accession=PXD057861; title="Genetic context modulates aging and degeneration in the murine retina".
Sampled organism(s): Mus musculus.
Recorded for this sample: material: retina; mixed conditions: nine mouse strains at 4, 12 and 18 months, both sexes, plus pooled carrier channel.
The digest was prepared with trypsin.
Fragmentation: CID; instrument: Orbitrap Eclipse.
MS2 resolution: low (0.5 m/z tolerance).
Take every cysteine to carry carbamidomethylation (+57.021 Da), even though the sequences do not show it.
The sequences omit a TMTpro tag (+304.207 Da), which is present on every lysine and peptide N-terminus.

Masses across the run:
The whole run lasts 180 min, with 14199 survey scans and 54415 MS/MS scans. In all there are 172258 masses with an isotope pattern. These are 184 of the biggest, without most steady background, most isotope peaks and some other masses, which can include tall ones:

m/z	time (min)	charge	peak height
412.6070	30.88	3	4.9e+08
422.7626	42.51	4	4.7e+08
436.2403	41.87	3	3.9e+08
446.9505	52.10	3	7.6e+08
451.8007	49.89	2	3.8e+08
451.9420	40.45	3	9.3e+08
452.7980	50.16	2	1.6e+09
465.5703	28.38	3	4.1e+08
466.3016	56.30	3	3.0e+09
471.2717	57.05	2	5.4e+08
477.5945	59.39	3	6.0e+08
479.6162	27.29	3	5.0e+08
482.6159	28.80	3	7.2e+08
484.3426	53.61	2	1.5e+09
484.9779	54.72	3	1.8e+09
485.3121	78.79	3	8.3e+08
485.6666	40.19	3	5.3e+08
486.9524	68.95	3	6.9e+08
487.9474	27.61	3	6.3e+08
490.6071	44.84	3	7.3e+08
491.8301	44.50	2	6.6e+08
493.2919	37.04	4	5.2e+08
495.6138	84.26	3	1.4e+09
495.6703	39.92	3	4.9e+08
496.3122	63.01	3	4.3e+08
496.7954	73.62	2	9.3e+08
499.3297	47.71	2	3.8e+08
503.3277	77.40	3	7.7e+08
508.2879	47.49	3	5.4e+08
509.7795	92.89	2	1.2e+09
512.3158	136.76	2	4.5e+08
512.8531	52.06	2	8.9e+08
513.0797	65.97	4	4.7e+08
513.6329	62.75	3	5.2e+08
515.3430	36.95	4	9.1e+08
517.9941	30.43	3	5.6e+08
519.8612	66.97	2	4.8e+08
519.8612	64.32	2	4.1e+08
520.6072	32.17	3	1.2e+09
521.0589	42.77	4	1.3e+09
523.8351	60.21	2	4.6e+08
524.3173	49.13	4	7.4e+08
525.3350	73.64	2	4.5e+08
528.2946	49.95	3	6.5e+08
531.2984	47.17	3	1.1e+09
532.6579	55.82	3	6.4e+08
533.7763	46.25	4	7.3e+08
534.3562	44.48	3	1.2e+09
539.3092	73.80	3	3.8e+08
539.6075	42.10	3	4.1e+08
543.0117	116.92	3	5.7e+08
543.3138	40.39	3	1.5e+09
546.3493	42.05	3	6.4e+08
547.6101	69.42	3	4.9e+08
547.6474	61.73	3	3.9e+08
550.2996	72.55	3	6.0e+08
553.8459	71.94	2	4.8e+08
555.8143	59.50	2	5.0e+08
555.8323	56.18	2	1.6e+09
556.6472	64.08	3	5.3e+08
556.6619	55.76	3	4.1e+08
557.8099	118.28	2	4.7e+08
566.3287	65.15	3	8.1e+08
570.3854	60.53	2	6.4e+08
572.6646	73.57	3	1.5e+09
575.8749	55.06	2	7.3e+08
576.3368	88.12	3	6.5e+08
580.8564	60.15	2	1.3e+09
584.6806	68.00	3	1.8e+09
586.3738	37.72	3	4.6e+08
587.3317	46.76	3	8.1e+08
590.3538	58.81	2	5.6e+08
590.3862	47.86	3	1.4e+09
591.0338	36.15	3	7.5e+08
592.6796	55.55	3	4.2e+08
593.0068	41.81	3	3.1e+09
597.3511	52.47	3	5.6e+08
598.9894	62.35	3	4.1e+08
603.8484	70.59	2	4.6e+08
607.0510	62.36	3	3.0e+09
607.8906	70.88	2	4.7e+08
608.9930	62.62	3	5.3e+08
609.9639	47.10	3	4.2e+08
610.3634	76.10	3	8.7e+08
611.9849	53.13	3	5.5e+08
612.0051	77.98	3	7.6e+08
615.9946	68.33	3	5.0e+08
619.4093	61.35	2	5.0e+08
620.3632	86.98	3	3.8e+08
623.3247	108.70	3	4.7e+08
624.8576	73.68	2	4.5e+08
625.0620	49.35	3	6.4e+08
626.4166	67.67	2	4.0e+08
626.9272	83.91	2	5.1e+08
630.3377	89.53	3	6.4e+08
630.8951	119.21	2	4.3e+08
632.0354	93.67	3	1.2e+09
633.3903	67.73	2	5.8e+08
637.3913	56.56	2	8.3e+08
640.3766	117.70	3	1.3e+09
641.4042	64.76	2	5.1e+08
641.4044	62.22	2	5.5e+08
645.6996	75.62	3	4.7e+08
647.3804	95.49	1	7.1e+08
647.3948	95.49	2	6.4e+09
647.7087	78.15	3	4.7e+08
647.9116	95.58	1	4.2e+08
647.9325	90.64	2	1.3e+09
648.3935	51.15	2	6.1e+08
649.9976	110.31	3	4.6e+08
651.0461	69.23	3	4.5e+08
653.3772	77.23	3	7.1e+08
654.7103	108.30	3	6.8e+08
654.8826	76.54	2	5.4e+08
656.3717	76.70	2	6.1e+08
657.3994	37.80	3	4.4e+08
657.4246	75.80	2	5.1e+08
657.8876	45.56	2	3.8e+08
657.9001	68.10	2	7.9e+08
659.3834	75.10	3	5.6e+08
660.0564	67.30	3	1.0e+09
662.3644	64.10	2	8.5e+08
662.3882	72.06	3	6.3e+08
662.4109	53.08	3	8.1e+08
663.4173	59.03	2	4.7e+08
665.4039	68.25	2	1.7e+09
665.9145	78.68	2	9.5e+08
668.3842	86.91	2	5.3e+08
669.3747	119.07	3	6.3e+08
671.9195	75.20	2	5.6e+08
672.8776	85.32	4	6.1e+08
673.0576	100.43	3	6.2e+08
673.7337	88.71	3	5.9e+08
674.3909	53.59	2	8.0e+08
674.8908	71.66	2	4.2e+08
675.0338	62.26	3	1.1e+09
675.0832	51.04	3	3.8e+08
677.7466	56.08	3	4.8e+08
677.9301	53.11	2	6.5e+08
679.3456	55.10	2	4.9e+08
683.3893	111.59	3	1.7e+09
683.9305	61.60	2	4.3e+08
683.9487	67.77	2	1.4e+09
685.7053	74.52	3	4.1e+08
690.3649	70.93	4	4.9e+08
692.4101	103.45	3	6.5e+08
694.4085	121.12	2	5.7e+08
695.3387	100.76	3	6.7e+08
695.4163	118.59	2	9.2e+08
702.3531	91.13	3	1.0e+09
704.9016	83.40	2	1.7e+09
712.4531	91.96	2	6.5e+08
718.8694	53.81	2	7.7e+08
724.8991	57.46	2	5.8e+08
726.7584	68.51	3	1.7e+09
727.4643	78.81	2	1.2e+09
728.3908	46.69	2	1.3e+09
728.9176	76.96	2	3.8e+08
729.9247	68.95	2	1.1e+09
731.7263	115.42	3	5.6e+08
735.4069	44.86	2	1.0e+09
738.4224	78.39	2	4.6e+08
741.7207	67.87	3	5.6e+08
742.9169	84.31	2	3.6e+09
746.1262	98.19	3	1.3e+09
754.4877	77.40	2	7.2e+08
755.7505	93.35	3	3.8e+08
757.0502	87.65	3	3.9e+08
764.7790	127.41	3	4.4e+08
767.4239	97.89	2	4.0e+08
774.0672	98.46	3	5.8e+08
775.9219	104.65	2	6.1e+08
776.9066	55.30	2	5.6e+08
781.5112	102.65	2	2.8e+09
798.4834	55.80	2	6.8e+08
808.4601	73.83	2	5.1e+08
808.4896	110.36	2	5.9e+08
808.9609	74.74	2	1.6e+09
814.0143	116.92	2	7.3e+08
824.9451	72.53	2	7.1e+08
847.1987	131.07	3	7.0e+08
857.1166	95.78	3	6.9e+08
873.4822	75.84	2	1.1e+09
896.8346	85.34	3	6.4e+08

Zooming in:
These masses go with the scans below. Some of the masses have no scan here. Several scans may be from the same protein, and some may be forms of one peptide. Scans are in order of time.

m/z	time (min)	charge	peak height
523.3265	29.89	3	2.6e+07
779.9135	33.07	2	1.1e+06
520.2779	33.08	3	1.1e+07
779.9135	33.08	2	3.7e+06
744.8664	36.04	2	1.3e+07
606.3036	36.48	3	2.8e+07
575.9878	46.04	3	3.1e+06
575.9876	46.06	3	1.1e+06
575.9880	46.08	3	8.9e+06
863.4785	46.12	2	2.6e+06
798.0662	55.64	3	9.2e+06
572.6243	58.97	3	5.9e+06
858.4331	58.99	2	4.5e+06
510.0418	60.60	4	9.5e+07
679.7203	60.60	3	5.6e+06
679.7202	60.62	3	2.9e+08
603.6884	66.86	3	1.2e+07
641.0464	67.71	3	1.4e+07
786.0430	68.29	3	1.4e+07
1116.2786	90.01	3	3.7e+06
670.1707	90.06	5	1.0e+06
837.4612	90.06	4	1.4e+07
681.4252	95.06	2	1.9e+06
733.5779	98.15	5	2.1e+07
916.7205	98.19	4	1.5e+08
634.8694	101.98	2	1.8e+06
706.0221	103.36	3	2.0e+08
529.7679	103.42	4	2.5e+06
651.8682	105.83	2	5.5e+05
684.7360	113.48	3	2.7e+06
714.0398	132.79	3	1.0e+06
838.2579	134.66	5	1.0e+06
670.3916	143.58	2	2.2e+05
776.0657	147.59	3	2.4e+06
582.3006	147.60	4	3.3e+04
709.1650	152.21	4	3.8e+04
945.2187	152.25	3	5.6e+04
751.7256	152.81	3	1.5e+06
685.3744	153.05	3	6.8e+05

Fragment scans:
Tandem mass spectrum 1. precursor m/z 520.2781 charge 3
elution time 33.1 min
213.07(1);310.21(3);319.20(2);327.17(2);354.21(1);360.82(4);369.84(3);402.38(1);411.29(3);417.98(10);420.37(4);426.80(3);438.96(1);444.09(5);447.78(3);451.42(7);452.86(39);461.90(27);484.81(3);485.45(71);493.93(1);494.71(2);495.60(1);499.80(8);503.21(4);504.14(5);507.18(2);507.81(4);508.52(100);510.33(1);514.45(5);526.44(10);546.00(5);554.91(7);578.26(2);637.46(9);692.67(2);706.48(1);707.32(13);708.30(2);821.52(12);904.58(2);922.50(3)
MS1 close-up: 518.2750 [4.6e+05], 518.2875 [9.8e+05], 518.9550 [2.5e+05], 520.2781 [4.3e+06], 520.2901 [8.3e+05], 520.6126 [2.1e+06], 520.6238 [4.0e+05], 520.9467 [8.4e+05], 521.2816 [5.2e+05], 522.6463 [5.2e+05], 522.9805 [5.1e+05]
Labelled peaks: {"y1": 451.42, "y2": 508.52, "y3": 637.46, "y3^2+": 319.20, "y4^2+": 369.84, "y5^2+": 426.80, "b1": 420.37, "b4": 707.32, "b5": 821.52, "b5^2+": 411.29, "b6": 922.50, "b6^2+": 461.90, "b7^2+": 526.44, "b8^2+": 554.91, "y4-18^2+": 360.82, "y5-18^2+": 417.98, "b6-18": 904.58, "b6-18^2+": 452.86, "b8-18^2+": 546.00, "parent-18^3+": 514.45, "b4 13C": 708.30}
Best candidate: DTGENTEGK
How sure: 0.99
Other possibilities: none

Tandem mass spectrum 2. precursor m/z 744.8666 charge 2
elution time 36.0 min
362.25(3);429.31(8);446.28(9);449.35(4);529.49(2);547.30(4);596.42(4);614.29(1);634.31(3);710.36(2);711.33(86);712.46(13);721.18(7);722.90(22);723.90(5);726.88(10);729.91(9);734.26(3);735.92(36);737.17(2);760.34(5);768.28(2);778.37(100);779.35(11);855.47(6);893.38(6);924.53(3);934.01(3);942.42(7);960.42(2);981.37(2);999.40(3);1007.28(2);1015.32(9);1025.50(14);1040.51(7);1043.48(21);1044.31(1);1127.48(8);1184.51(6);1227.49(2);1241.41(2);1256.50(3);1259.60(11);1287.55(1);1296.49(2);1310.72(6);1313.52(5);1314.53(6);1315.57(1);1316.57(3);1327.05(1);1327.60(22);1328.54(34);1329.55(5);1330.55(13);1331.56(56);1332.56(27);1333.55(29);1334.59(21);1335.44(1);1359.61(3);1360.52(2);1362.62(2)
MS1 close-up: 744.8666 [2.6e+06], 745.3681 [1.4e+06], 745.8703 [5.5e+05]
Labelled peaks: {"y4": 446.28, "y5": 547.30, "y6": 634.31, "y7": 721.18, "y8": 778.37, "y9": 893.38, "y10": 1040.51, "y11": 1127.48, "b1": 362.25, "b2": 449.35, "b3": 596.42, "b4": 711.33, "b6": 855.47, "b7": 942.42, "b8": 1043.48, "b11": 1314.53, "y4-17": 429.31, "y8-18": 760.34, "b7-18": 924.53, "b8-18": 1025.50, "b11-18": 1296.49, "parent-18^2+": 735.92, "b4 13C": 712.46, "y8 13C": 779.35, "b8 13C": 1044.31, "b11 13C": 1315.57}
Best candidate: GSFDGSSTPSSR
How sure: 0.99
Other possibilities: none

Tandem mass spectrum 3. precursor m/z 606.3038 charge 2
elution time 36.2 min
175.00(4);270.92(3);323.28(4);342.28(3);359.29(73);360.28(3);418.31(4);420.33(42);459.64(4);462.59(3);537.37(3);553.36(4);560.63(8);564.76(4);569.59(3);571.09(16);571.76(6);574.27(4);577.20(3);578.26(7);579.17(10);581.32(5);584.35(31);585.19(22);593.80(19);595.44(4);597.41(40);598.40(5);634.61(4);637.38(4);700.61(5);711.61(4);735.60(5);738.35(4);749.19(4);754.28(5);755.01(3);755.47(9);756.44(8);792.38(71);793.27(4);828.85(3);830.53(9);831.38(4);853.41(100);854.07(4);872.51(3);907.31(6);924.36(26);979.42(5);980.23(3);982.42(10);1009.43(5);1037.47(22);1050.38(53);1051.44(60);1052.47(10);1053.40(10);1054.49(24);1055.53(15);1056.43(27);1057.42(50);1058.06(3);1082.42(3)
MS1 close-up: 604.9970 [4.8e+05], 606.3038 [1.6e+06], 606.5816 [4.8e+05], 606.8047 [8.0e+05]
Labelled peaks: {"y1": 175.00, "y3": 359.29, "y7": 792.38, "b1": 420.33, "b3": 578.26, "b4": 738.35, "b5": 853.41, "b6": 924.36, "b7": 1037.47, "y3-17": 342.28, "parent-18^2+": 597.41, "y3 13C": 360.28, "y7 13C": 793.27}
Best candidate: DGTCDALR
How sure: 0.99
Other possibilities: none

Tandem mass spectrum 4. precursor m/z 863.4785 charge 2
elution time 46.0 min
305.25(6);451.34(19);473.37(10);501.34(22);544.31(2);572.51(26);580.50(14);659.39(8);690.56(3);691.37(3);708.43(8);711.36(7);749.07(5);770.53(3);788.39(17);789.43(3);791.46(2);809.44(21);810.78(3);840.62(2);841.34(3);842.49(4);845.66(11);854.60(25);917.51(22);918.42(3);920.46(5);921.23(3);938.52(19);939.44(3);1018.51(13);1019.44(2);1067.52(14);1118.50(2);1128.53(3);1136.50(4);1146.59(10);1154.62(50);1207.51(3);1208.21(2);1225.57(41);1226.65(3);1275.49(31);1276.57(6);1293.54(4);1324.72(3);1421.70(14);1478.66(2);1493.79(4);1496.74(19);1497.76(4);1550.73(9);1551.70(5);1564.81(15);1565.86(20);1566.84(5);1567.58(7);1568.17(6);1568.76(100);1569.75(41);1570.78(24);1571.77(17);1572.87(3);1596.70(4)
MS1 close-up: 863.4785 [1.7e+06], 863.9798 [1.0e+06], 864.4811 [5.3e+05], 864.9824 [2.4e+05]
Labelled peaks: {"y1": 451.34, "y2": 580.50, "y3": 708.43, "y4": 809.44, "y5": 938.52, "y6": 1067.52, "y7": 1154.62, "y8": 1225.57, "y9": 1324.72, "b2": 501.34, "b3": 572.51, "b4": 659.39, "b5": 788.39, "b6": 917.51, "b7": 1018.51, "b8": 1146.59, "b9": 1275.49, "y3-18": 690.56, "y3-17": 691.37, "y4-18": 791.46, "y5-18": 920.46, "y7-18": 1136.50, "y8-18": 1207.51, "b5-18": 770.53, "b8-18": 1128.53, "a2": 473.37, "a3": 544.31, "a8": 1118.50, "parent-18^2+": 854.60, "b5 13C": 789.43, "b6 13C": 918.42, "y5 13C": 939.44, "b7 13C": 1019.44, "y8 13C": 1226.65, "b9 13C": 1276.57}
Best candidate: PVASEETQEK
How sure: 0.99
Other possibilities: none

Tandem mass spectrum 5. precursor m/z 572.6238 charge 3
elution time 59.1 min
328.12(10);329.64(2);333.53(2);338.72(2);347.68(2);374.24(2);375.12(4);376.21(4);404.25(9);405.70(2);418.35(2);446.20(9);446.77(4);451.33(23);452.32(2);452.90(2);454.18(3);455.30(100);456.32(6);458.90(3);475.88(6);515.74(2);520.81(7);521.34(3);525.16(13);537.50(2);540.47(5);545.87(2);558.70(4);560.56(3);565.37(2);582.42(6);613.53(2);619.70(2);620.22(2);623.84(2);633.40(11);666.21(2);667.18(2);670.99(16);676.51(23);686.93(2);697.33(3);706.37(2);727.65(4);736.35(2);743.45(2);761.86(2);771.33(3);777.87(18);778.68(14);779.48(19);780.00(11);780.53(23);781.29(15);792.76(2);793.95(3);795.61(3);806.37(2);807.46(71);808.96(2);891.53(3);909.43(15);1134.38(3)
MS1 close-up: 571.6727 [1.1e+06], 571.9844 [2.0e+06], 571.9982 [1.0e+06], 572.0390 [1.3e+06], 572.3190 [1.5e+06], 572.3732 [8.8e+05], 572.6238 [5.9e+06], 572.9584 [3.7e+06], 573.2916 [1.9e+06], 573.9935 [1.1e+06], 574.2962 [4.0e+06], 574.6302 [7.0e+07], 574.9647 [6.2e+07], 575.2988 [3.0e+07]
Labelled peaks: {"y1": 451.33, "y2": 582.42, "y3": 697.33, "y5": 909.43, "y5^2+": 455.30, "y6^2+": 520.81, "y9^2+": 670.99, "b4": 676.51, "b5": 807.46, "b5^2+": 404.25, "b9^2+": 633.40, "y5-18": 891.53, "y5-18^2+": 446.20, "y1 13C": 452.32}
Best candidate: ADGQMPDDMK
How sure: 0.99
Other possibilities: none

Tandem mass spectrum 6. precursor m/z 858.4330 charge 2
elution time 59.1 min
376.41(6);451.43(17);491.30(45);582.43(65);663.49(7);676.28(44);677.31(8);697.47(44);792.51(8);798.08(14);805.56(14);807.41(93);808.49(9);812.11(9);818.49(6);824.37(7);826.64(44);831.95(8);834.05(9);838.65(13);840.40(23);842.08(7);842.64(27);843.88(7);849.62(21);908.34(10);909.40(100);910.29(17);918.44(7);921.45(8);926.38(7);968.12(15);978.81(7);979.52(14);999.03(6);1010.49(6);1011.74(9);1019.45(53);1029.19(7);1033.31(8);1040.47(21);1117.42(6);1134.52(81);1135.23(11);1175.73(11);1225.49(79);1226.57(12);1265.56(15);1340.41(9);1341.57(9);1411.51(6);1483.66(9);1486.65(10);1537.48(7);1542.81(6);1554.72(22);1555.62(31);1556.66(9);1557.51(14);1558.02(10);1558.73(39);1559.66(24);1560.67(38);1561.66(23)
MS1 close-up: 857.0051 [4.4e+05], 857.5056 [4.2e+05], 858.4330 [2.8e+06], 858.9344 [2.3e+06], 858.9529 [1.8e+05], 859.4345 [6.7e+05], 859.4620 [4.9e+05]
Same neutral mass as scan 5, at another charge and at about the same time. Shared peaks include scan 5's b4, b5, y1, y2, y3 and y5.
Labelled peaks: {"y1": 451.43, "y2": 582.43, "y3": 697.47, "y5": 909.40, "y6": 1040.47, "y8": 1225.49, "y9": 1340.41, "b1": 376.41, "b2": 491.30, "b4": 676.28, "b5": 807.41, "b7": 1019.45, "b8": 1134.52, "b9": 1265.56, "b8-17": 1117.42, "parent-18^2+": 849.62, "b4 13C": 677.31, "b5 13C": 808.49, "y5 13C": 910.29, "y8 13C": 1226.57, "y9 13C": 1341.57}
Best candidate: ADGQMPDDMK
How sure: 0.99
Other possibilities: none

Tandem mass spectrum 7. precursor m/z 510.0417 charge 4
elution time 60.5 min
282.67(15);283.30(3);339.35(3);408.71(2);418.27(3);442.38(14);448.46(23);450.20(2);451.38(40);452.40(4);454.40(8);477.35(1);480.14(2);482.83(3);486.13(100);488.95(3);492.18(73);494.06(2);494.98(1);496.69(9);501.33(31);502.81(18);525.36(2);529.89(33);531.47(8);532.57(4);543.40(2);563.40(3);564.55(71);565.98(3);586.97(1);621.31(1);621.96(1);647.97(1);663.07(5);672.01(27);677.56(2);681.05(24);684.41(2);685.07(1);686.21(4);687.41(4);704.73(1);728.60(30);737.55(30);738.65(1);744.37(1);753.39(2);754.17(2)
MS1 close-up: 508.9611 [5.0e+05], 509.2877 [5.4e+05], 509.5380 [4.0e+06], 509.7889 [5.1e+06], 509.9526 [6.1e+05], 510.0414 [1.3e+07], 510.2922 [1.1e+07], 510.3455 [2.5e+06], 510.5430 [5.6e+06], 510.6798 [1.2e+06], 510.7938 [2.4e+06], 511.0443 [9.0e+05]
Labelled peaks: {"y1": 451.38, "y2": 564.55, "y2^2+": 282.67, "y3": 677.56, "y3^2+": 339.35, "b1": 442.38, "b10^2+": 681.05, "b11^2+": 737.55, "b10-18^2+": 672.01, "b11-18^2+": 728.60, "y1 13C": 452.40}
Best candidate: HEDTNLASSTIIK
How sure: 0.98
Other possibilities: none

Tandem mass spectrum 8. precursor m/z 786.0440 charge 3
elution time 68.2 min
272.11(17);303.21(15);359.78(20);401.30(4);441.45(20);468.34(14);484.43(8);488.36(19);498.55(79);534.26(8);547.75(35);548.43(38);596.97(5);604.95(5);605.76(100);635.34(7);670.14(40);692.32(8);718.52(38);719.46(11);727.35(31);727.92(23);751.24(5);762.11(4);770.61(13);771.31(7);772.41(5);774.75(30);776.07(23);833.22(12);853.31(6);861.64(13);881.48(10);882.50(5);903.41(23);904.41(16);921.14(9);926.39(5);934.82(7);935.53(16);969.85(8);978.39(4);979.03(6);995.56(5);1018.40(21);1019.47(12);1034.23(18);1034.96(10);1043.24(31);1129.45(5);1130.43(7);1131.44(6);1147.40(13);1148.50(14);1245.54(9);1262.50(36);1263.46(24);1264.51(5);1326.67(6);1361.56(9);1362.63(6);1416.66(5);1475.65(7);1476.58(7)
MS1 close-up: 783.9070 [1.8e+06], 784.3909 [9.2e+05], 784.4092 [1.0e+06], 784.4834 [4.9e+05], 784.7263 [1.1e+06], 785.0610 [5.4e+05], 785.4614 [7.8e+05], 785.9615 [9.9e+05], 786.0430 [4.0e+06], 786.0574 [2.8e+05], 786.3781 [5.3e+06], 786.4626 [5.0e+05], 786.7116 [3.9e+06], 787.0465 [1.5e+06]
Labelled peaks: {"y2": 272.11, "y3": 401.30, "y4": 488.36, "y5": 635.34, "y6": 692.32, "y8": 903.41, "y9": 1018.40, "y10": 1147.40, "y11": 1262.50, "y12": 1361.56, "y13": 1475.65, "b1": 468.34, "b2^2+": 303.21, "b3": 718.52, "b3^2+": 359.78, "b4": 881.48, "b4^2+": 441.45, "b5": 995.56, "b5^2+": 498.55, "b6^2+": 547.75, "b7^2+": 605.76, "b8^2+": 670.14, "b9^2+": 727.35, "b11^2+": 833.22, "b12^2+": 861.64, "b13^2+": 934.82, "b15^2+": 1043.24, "y7-18": 771.31, "y10-18": 1129.45, "y10-17": 1130.43, "y11-17": 1245.54, "b15-18^2+": 1034.23, "b3 13C": 719.46, "b4 13C": 882.50, "y8 13C": 904.41, "y9 13C": 1019.47, "y10-17 13C": 1131.44, "y11 13C": 1263.46, "y12 13C": 1362.63, "y13 13C": 1476.58}
Best candidate: YHIYNVDEDNPGFSEPR
How sure: 0.99
Other possibilities: none

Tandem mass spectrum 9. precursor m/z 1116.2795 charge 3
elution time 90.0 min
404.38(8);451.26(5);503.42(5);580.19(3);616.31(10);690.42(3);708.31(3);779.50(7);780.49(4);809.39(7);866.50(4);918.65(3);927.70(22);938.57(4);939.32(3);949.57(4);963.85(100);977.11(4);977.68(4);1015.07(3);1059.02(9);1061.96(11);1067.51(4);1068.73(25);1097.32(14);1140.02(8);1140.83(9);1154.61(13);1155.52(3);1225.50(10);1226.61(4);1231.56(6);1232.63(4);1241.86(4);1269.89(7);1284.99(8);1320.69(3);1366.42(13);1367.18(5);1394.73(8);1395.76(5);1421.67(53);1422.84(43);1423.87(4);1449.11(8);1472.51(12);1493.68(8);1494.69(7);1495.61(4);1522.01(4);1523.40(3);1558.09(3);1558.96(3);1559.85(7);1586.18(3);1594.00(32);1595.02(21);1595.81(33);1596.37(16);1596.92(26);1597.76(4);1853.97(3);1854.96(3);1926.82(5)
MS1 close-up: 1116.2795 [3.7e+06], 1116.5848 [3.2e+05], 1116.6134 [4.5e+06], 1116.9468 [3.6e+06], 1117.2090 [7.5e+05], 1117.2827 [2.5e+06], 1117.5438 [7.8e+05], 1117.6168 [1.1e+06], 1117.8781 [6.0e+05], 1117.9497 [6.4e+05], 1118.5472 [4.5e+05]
Compared with scan 4, this peptide measures about 1620.87 Da heavier. Shared peaks include that scan's y1, y2, y3, y4, y5, y6, y7 and y8.
Labelled peaks: {"y1": 451.26, "y2": 580.19, "y3": 708.31, "y4": 809.39, "y5": 938.57, "y6": 1067.51, "y7": 1154.61, "y8": 1225.50, "y10": 1421.67, "y11": 1853.97, "y11^2+": 927.70, "y12^2+": 977.11, "y13^2+": 1059.02, "y14^2+": 1140.02, "y17^2+": 1284.99, "y18^2+": 1366.42, "y20^2+": 1472.51, "b1": 404.38, "b2": 503.42, "b3": 616.31, "b4": 779.50, "b5": 866.50, "b7": 1068.73, "b8": 1231.56, "b9": 1394.73, "b10": 1493.68, "b11^2+": 963.85, "b13^2+": 1061.96, "b14^2+": 1097.32, "b15^2+": 1140.83, "b17^2+": 1269.89, "y3-18": 690.42, "y11-18^2+": 918.65, "b4 13C": 780.49, "y7 13C": 1155.52, "y8 13C": 1226.61, "b8 13C": 1232.63, "b9 13C": 1395.76, "b10 13C": 1494.69, "y11 13C": 1854.96}
Best candidate: VVLYSSDYYVKPVASEETQEK
How sure: 0.99
Other possibilities: none

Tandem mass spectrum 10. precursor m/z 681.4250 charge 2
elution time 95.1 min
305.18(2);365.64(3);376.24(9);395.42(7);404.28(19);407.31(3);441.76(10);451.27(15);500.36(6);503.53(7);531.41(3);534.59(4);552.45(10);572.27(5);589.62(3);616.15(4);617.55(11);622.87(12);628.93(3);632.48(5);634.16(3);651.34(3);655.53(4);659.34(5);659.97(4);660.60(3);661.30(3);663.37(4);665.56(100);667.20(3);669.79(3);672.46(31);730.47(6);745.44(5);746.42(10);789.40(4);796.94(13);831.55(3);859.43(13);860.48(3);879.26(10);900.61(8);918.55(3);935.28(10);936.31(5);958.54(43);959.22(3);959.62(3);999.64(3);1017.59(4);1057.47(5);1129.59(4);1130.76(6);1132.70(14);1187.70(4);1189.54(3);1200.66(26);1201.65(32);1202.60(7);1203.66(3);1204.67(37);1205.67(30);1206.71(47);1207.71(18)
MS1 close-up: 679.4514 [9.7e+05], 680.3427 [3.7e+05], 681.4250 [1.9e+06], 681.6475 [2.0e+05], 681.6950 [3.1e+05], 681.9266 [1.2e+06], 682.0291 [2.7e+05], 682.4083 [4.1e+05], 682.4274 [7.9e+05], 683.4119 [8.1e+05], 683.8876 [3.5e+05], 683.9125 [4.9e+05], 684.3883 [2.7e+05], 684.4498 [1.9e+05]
Labelled peaks: {"y5": 531.41, "y6": 632.48, "y7": 745.44, "y8": 859.43, "y9": 958.54, "b1": 404.28, "b2": 503.53, "b3": 617.55, "b4": 730.47, "b5": 831.55, "b6": 918.55, "b7": 1017.59, "b8": 1130.76, "b9": 1187.70, "b6-18": 900.61, "b7-18": 999.64, "a1": 376.24, "parent-18^2+": 672.46, "y8 13C": 860.48}
Best candidate: VVNITSVLGR
How sure: 0.99
Other possibilities: none

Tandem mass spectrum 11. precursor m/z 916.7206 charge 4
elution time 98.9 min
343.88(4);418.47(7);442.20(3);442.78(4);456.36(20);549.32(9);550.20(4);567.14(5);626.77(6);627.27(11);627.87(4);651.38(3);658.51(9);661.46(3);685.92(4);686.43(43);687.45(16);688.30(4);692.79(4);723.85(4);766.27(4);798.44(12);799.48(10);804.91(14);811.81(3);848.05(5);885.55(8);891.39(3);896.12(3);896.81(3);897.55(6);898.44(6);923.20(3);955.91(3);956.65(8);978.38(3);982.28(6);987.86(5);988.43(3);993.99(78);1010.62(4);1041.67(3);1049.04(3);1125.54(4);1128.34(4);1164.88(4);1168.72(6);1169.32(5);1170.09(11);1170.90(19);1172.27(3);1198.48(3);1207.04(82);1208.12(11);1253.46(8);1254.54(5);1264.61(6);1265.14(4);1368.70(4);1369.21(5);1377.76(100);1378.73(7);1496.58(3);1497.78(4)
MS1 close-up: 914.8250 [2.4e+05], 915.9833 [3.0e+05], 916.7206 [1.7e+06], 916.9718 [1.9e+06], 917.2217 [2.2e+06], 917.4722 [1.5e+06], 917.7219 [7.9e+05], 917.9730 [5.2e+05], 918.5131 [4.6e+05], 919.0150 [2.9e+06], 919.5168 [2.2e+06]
Labelled peaks: {"y5": 651.38, "y8": 1010.62, "y11": 1368.70, "y18^2+": 1207.04, "y23^3+": 993.99, "b1": 418.47, "b2": 549.32, "b3": 686.43, "b3^2+": 343.88, "b5^2+": 456.36, "b20^3+": 956.65, "a3": 658.51, "y10^2+ or b8^2+": 627.27, "y6 or y13^2+": 798.44, "y18^3+ or b16^3+": 804.91, "b2 13C": 550.20, "b3 13C": 687.45}
Best candidate: LMHPQPEDPAKESVQDENLVFEEFAR
How sure: 0.99
Other possibilities: none

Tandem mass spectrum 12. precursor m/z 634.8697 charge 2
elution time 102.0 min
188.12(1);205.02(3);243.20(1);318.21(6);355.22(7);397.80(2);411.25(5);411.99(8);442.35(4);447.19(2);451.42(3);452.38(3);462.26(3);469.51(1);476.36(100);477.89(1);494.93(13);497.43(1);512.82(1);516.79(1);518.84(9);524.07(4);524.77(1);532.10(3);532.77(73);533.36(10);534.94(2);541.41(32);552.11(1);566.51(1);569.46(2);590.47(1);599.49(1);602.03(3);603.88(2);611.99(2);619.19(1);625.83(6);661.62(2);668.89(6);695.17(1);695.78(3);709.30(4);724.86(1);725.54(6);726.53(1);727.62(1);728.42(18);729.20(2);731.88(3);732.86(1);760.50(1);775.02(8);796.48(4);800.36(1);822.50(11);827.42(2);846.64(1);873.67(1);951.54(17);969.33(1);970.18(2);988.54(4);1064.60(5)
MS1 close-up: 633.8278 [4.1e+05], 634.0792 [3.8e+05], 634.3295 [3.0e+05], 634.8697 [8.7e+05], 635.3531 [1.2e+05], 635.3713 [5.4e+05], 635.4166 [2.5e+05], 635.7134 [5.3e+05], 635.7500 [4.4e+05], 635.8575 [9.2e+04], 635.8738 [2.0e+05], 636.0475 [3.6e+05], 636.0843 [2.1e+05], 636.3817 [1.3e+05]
Labelled peaks: {"y1": 205.02, "y2": 318.21, "y6": 728.42, "b1": 442.35, "b2": 541.41, "b4": 709.30, "b4^2+": 355.22, "b5": 822.50, "b5^2+": 411.99, "b6": 951.54, "b6^2+": 476.36, "b7": 1064.60, "b7^2+": 532.77, "parent-18^2+": 625.83}
Best candidate: HVPALELW
How sure: 0.99
Other possibilities: none

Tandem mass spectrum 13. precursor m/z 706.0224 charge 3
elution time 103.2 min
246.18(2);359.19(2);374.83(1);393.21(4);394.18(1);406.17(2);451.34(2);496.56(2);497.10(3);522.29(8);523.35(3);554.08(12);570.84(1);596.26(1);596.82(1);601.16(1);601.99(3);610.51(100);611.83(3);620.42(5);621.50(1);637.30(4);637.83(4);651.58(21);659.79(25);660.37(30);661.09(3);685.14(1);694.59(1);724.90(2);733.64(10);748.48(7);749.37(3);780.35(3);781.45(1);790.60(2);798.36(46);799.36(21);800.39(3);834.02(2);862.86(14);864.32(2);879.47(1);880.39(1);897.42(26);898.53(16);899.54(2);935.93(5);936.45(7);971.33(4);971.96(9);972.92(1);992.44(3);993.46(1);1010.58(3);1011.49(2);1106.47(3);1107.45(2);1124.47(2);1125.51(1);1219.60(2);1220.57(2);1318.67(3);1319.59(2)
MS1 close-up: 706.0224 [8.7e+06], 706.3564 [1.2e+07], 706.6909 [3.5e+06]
Labelled peaks: {"y2": 246.18, "y3": 393.21, "y4": 522.29, "y6": 798.36, "y7": 897.42, "y8": 1010.58, "b3": 620.42, "b4": 748.48, "b6": 992.44, "b7": 1106.47, "b8": 1219.60, "b8^2+": 610.51, "b9": 1318.67, "b9^2+": 659.79, "b10^2+": 733.64, "b12^2+": 862.86, "b13^2+": 936.45, "b14^2+": 971.96, "y6-18": 780.35, "a1": 406.17, "b7^2+ or y9-18^2+": 554.08, "y3 13C": 394.18, "y4 13C": 523.35, "b3 13C": 621.50, "b4 13C": 749.37, "y6-18 13C": 781.45, "y6 13C": 799.36, "y7 13C": 898.53, "b6 13C": 993.46, "b7 13C": 1107.45, "b9 13C": 1319.59}
Best candidate: ESVQDENLVFEEFAR
How sure: 0.99
Other possibilities: none

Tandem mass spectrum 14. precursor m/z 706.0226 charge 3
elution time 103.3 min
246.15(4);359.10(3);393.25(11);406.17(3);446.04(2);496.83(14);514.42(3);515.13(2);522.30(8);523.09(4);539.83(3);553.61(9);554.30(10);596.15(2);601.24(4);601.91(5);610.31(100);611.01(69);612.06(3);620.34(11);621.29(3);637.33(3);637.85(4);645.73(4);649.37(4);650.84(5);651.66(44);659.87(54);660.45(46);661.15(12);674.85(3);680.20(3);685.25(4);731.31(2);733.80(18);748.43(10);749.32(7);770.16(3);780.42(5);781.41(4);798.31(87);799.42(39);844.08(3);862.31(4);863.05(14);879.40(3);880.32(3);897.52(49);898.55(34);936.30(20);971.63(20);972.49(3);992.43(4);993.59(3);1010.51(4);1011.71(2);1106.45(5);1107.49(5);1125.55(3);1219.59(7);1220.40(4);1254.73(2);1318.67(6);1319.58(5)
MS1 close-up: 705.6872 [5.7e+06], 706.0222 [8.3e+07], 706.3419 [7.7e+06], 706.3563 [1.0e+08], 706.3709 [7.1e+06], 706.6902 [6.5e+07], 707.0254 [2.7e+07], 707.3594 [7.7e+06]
The same precursor as scan 13 and at about the same time. Recurring here: scan 13's b10^2+, b13^2+, b14^2+, y2, y3, y4, y7 and y8.
Labelled peaks: {"y2": 246.15, "y3": 393.25, "y4": 522.30, "y7": 897.52, "y8": 1010.51, "b3": 620.34, "b4": 748.43, "b7": 1106.45, "b8": 1219.59, "b8^2+": 610.31, "b9": 1318.67, "b9^2+": 659.87, "b10^2+": 733.80, "b13^2+": 936.30, "b14^2+": 971.63, "y6-18": 780.42, "y7-18": 879.40, "b9-18^2+": 650.84, "a1": 406.17, "y8-18^2+ or b6^2+": 496.83, "b7^2+ or y9-18^2+": 553.61, "y6 or y13^2+": 798.31, "b3 13C": 621.29, "y7 13C": 898.55, "y8 13C": 1011.71, "b8 13C": 1220.40, "b9 13C": 1319.58}
Best candidate: ESVQDENLVFEEFAR
How sure: 0.99
Other possibilities: none

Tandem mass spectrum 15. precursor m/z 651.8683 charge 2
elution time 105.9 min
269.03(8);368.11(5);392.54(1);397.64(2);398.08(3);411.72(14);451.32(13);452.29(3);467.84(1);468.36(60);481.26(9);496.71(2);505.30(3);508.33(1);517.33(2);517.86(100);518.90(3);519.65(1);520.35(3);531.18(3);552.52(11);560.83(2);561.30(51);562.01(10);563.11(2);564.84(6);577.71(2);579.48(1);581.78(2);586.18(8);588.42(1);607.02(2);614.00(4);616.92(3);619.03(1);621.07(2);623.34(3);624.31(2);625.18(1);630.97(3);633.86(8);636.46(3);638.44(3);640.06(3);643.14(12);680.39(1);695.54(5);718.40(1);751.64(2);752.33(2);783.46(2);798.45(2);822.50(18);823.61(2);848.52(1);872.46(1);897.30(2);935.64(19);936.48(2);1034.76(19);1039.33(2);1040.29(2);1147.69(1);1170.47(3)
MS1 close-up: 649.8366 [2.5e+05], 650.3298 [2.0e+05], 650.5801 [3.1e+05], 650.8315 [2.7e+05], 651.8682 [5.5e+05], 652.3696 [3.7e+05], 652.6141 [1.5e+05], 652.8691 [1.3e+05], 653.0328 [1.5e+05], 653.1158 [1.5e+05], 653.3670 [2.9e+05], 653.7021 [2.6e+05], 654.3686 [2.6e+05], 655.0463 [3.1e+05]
Labelled peaks: {"y2": 269.03, "y3": 368.11, "y4": 481.26, "b2": 505.30, "b5": 822.50, "b6": 935.64, "b7": 1034.76, "parent-18^2+": 643.14, "b5 13C": 823.61, "b6 13C": 936.48}
Best candidate: TVM(ox)GILVSY
How sure: 0.99
Other possibilities: none

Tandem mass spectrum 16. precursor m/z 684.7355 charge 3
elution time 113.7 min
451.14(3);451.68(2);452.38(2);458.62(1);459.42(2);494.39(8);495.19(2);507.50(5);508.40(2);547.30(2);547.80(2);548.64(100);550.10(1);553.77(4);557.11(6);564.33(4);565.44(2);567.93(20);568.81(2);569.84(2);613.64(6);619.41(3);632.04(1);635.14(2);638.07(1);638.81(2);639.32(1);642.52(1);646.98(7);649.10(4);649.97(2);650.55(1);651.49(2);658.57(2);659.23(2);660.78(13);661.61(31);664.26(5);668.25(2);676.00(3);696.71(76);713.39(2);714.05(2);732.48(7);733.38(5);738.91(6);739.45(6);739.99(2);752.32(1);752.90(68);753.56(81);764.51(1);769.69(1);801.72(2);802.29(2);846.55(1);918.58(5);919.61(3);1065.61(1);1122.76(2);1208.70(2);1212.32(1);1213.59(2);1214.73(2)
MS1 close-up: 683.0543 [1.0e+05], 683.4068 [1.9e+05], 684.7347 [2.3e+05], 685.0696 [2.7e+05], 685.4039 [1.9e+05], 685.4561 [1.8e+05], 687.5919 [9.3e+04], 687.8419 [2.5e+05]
Labelled peaks: {"y2": 548.64, "y3": 661.61, "y4": 732.48, "y5": 918.58, "b6^2+": 494.39, "b7^2+": 567.93, "b8^2+": 660.78, "b9^2+": 696.71, "b10^2+": 752.90, "y5 13C": 919.61}
Best candidate: FLVHDAFWALPK
How sure: 0.99
Other possibilities: none

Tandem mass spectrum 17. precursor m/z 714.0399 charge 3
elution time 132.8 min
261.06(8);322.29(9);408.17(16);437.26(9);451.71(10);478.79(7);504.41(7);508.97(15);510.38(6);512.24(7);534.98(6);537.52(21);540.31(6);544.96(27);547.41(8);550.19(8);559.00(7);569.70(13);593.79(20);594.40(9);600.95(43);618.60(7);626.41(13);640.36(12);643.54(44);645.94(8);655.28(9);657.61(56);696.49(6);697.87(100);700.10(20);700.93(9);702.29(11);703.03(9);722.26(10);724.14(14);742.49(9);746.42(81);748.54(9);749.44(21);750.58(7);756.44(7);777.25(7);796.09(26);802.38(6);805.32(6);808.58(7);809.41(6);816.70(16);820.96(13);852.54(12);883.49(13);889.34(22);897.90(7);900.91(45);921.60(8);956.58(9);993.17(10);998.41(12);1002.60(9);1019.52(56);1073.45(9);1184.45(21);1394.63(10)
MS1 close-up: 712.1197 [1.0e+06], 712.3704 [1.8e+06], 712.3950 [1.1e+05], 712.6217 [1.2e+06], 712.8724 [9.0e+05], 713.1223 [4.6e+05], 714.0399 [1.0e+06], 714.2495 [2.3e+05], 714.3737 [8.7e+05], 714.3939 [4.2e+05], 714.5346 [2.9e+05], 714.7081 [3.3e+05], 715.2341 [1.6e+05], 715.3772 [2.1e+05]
Labelled peaks: {"y2": 322.29, "y3": 437.26, "y4": 550.19, "y6": 883.49, "y7": 998.41, "y9": 1184.45, "y11": 1394.63, "y11^2+": 697.87, "b2": 547.41, "b3": 618.60, "b4": 746.42, "b6": 956.58, "b6^2+": 478.79, "b10^2+": 722.26, "b11^2+": 796.09, "b12^2+": 852.54, "y10-18^2+": 640.36, "b13-18^2+": 900.91}
Best candidate: LEAQPIGEDWFLDFR
How sure: 0.99
Other possibilities: none

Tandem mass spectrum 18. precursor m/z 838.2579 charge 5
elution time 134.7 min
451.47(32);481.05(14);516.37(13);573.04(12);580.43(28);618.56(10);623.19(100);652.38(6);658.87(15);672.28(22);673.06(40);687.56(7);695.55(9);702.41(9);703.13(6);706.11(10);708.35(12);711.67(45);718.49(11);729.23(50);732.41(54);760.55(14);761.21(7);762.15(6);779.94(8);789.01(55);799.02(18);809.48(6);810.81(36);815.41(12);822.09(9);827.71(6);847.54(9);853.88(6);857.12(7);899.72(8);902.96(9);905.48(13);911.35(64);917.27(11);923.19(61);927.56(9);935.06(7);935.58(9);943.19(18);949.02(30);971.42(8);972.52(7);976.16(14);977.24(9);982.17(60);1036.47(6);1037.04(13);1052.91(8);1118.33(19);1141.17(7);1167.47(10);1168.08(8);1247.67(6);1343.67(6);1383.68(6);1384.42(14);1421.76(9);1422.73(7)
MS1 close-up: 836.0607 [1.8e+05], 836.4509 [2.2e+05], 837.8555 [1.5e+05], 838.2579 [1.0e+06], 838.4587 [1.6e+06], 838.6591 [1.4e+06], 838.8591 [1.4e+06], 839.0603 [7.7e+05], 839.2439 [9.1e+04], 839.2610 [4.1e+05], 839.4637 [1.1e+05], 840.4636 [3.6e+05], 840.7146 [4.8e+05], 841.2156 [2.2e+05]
Relative to scan 9, the neutral mass is about 840.44 Da heavier. The peaks in common include that scan's y1, y2, y3, y4, y10 and y11^2+. Moved by the same mass, divided by the ion's charge: scan 9's b2 to 1343.67 (b10 here), b11^2+ to 1383.68 (b19^2+ here).
Labelled peaks: {"y1": 451.47, "y2": 580.43, "y3": 708.35, "y4": 809.48, "y10": 1421.76, "y10^2+": 711.67, "y11^2+": 927.56, "y14^3+": 760.55, "y15^3+": 799.02, "y17^3+": 857.12, "y18^3+": 911.35, "y19^3+": 949.02, "y20^3+": 982.17, "y22^3+": 1052.91, "b5": 847.54, "b10": 1343.67, "b11^2+": 729.23, "b16^2+": 1037.04, "b17^2+": 1118.33, "b18^2+": 1167.47, "b19^2+": 1383.68}
Best candidate: VSVEQIANVVLYSSDYYVKPVASEETQEK
How sure: 0.99
Other possibilities: none

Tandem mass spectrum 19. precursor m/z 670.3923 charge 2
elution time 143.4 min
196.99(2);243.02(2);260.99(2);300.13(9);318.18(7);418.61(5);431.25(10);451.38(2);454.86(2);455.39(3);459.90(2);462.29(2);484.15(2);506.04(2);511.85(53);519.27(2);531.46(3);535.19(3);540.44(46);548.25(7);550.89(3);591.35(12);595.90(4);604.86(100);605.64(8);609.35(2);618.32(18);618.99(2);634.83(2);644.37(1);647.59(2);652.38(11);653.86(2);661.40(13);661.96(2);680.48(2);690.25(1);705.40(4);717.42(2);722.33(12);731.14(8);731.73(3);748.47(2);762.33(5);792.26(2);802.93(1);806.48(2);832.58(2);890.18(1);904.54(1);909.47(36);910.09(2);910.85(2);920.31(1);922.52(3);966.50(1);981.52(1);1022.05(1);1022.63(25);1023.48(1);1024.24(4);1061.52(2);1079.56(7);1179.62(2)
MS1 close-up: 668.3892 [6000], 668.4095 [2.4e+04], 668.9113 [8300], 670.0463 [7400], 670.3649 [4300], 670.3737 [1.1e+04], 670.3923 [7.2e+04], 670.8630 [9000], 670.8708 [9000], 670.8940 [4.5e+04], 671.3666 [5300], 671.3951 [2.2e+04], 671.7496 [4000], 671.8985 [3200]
Labelled peaks: {"y2": 260.99, "y3": 318.18, "y4": 431.25, "y7": 722.33, "y9": 922.52, "b3": 618.32, "b4": 705.40, "b5": 762.33, "b6": 909.47, "b7": 1022.63, "b8": 1079.56, "y2-18": 243.02, "y3-18": 300.13, "parent-18^2+": 661.40, "b7 13C": 1023.48}
Best candidate: LTVSGFLGEL
How sure: 0.99
Other possibilities: none

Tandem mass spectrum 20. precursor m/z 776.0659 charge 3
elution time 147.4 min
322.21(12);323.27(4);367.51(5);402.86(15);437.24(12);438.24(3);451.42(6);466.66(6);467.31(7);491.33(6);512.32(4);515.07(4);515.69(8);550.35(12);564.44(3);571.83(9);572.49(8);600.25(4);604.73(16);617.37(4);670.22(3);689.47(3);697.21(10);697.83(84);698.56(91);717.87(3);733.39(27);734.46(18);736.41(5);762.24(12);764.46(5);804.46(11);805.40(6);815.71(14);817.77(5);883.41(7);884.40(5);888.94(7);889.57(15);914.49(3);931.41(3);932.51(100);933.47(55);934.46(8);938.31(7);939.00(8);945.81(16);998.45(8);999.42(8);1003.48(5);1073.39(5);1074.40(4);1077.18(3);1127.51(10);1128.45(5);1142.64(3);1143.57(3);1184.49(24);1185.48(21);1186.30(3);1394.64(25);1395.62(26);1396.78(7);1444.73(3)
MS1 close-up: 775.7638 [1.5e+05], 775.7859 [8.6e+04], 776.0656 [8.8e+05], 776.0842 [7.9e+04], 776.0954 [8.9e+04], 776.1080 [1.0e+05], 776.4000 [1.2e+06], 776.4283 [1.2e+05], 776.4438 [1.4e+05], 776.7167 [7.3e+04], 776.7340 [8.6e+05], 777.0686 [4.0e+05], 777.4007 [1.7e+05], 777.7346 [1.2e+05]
Against scan 17, this peptide measures about 186.08 Da heavier. Recurring here: scan 17's y2, y3, y4, y6, y7, y9, y11 and y11^2+. Shifted by that mass, divided by the ion's charge: that scan's b2 to 733.39 (b3 here), b3 to 804.46 (b4 here), b4 to 932.51 (b5 here), b6 to 1142.64 (b7 here), b6^2+ to 571.83 (b7^2+ here).
Labelled peaks: {"y2": 322.21, "y3": 437.24, "y4": 550.35, "y6": 883.41, "y7": 998.45, "y8": 1127.51, "y8^2+": 564.44, "y9": 1184.49, "y11": 1394.64, "y11^2+": 697.83, "y12^2+": 762.24, "b1": 491.33, "b3": 733.39, "b4": 804.46, "b4^2+": 402.86, "b5": 932.51, "b7": 1142.64, "b7^2+": 571.83, "b8^2+": 600.25, "b11^2+": 815.71, "b12^2+": 888.94, "b13^2+": 945.81, "b5-18": 914.49, "y3 13C": 438.24, "b4 13C": 805.40, "b5 13C": 933.47, "y8 13C": 1128.45, "y9 13C": 1185.48, "y11 13C": 1395.62}
Best candidate: WLEAQPIGEDWFLDFR
How sure: 0.99
Other possibilities: none

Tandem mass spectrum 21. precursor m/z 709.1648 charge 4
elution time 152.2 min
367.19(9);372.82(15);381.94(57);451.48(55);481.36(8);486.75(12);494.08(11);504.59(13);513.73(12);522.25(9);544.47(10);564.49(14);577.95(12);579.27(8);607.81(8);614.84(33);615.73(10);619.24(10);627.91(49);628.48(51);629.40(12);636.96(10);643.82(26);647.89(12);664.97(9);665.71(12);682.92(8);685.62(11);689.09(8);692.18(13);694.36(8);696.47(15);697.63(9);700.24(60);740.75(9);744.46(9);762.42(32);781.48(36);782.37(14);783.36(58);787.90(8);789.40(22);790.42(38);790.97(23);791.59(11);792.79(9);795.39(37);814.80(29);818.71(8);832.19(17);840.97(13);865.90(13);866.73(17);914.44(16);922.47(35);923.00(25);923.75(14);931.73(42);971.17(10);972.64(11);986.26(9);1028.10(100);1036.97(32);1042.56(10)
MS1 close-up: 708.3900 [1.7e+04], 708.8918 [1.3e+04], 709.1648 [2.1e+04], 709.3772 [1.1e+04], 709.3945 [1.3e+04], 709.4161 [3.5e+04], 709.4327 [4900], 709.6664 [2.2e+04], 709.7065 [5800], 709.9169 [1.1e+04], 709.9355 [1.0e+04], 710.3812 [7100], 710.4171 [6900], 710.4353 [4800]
Labelled peaks: {"y1": 451.48, "y2": 564.49, "y3": 665.71, "y4": 762.42, "y4^2+": 381.94, "y6": 972.64, "y11^2+": 790.42, "b13^2+": 931.73, "b15^2+": 1036.97}
Best candidate: VIPYFTQTPYSFLPLPTIK
How sure: 0.90
Other possibilities: none

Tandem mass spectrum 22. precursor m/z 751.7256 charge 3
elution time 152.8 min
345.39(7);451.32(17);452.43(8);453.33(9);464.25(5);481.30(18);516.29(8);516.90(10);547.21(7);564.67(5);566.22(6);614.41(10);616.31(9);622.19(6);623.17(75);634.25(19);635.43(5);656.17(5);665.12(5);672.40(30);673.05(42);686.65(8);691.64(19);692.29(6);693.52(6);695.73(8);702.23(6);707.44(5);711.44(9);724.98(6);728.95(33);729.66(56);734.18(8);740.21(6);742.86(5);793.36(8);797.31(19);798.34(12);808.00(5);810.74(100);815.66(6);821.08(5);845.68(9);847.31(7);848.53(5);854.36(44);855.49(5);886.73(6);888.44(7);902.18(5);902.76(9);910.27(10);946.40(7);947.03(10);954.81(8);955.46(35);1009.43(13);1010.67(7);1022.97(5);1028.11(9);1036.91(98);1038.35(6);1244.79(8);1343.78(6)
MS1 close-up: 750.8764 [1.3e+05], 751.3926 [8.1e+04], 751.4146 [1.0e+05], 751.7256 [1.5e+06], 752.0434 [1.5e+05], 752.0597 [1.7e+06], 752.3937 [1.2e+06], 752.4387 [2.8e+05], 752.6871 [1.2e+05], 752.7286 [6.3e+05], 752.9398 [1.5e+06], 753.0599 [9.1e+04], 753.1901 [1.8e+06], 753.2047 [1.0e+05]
Against scan 18, this peptide measures about 1934.10 Da lighter. Recurring here: scan 18's b5, b10, b11^2+ and b16^2+.
Labelled peaks: {"y4": 547.21, "y5": 634.25, "y6": 797.31, "y7": 910.27, "y8": 1009.43, "b5": 847.31, "b9": 1244.79, "b9^2+": 623.17, "b10": 1343.78, "b10^2+": 672.40, "b11^2+": 728.95, "b12^2+": 810.74, "b13^2+": 854.36, "b15^2+": 955.46, "b16^2+": 1036.91, "y5-18": 616.31, "y5 13C": 635.43, "y6 13C": 798.34}
Best candidate: VSVEQIANVVLYSSDYY
How sure: 0.90
Other possibilities: none

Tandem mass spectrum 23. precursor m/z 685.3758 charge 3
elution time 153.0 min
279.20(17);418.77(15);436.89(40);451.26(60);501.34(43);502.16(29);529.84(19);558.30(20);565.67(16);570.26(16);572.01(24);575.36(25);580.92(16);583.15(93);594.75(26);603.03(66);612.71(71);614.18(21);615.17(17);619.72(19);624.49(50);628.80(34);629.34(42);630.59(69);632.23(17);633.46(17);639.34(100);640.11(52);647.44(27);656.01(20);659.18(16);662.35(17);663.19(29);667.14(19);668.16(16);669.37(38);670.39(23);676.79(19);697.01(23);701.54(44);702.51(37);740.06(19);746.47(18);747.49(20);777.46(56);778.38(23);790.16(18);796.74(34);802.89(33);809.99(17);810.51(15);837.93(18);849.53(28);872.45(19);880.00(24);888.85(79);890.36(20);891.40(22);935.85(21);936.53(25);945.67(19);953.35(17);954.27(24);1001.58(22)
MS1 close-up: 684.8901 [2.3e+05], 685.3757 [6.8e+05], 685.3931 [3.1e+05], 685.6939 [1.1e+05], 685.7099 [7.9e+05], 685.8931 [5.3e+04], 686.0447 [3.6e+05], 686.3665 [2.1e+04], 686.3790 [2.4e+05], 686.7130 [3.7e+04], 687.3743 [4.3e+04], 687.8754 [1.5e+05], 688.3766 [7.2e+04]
Labelled peaks: {"y2": 279.20, "y6": 662.35, "y7": 777.46, "y8": 890.36, "b3": 575.36, "b7": 1001.58, "b8^2+": 583.15, "b9^2+": 639.34, "b10^2+": 697.01, "b13^2+": 837.93, "b14^2+": 888.85, "b3-17": 558.30, "b9-18^2+": 630.59, "b6 or y8-18": 872.45, "y7 13C": 778.38}
Best candidate: AQAILAEYLDPQGTLF
How sure: 0.90
Other possibilities: none

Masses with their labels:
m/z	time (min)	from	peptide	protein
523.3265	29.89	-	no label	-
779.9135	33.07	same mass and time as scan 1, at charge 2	DTGENTEGK	Sag
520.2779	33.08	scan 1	DTGENTEGK	Sag
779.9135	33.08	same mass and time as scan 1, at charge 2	DTGENTEGK	Sag
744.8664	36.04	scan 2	GSFDGSSTPSSR	Grk1
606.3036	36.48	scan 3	DGTCDALR	Grk1
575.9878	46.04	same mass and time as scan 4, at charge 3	PVASEETQEK	Sag
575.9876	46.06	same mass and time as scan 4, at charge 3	PVASEETQEK	Sag
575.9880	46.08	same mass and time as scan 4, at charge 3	PVASEETQEK	Sag
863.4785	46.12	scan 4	PVASEETQEK	Sag
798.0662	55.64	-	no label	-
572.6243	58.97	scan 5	ADGQMPDDMK	Grk1
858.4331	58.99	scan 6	ADGQMPDDMK	Grk1
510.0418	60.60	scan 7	HEDTNLASSTIIK	Sag
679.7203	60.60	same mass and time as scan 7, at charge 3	HEDTNLASSTIIK	Sag
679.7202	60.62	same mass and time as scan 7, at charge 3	HEDTNLASSTIIK	Sag
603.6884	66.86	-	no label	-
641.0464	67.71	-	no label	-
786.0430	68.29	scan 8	YHIYNVDEDNPGFSEPR	Grk1
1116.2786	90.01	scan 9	VVLYSSDYYVKPVASEETQEK	Sag
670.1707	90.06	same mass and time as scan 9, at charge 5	VVLYSSDYYVKPVASEETQEK	Sag
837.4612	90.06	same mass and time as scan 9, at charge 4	VVLYSSDYYVKPVASEETQEK	Sag
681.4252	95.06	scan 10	VVNITSVLGR	Rdh5
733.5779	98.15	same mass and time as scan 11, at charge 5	LMHPQPEDPAKESVQDENLVFEEFAR	Sag
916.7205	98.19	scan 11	LMHPQPEDPAKESVQDENLVFEEFAR	Sag
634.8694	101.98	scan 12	HVPALELW	Grk1
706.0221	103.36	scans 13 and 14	ESVQDENLVFEEFAR	Sag
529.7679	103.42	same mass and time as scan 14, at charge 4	ESVQDENLVFEEFAR	Sag
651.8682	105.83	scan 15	TVM(ox)GILVSY	Sag
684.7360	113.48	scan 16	FLVHDAFWALPK	Hspg2
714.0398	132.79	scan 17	LEAQPIGEDWFLDFR	Grk1
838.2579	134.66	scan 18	VSVEQIANVVLYSSDYYVKPVASEETQEK	Sag
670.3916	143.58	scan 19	LTVSGFLGEL	Sag
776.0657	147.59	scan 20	WLEAQPIGEDWFLDFR	Grk1
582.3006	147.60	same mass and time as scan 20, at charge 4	WLEAQPIGEDWFLDFR	Grk1
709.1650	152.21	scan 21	VIPYFTQTPYSFLPLPTIK	Hspg2
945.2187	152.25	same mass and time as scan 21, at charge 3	VIPYFTQTPYSFLPLPTIK	Hspg2
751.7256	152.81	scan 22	VSVEQIANVVLYSSDYY	Sag
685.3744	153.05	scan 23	AQAILAEYLDPQGTLF	Grk1

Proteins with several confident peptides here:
- Scans 1, 4, 7, 9, 11, 13, 14, 15, 18, 19 and 22: 10 peptides of S-arrestin (Sag, P20443). These scans cover residues 240-268, 302-314, 320-328, 334-343, 356-381 and 386-394 of its 403 residues.
- Scans 2, 3, 5, 6, 8, 12, 17, 20 and 23: 8 peptides of Rhodopsin kinase GRK1 (Grk1, Q9WVL4). These scans cover residues 20-31, 82-89, 107-122, 179-194, 277-293, 443-450 and 536-545 of its 564 residues.
- Scans 16 and 21: 2 peptides of Basement membrane-specific heparan sulfate proteoglycan core protein (Hspg2, Q05793). These scans cover residues 589-600 and 2983-3001 of its 3707 residues.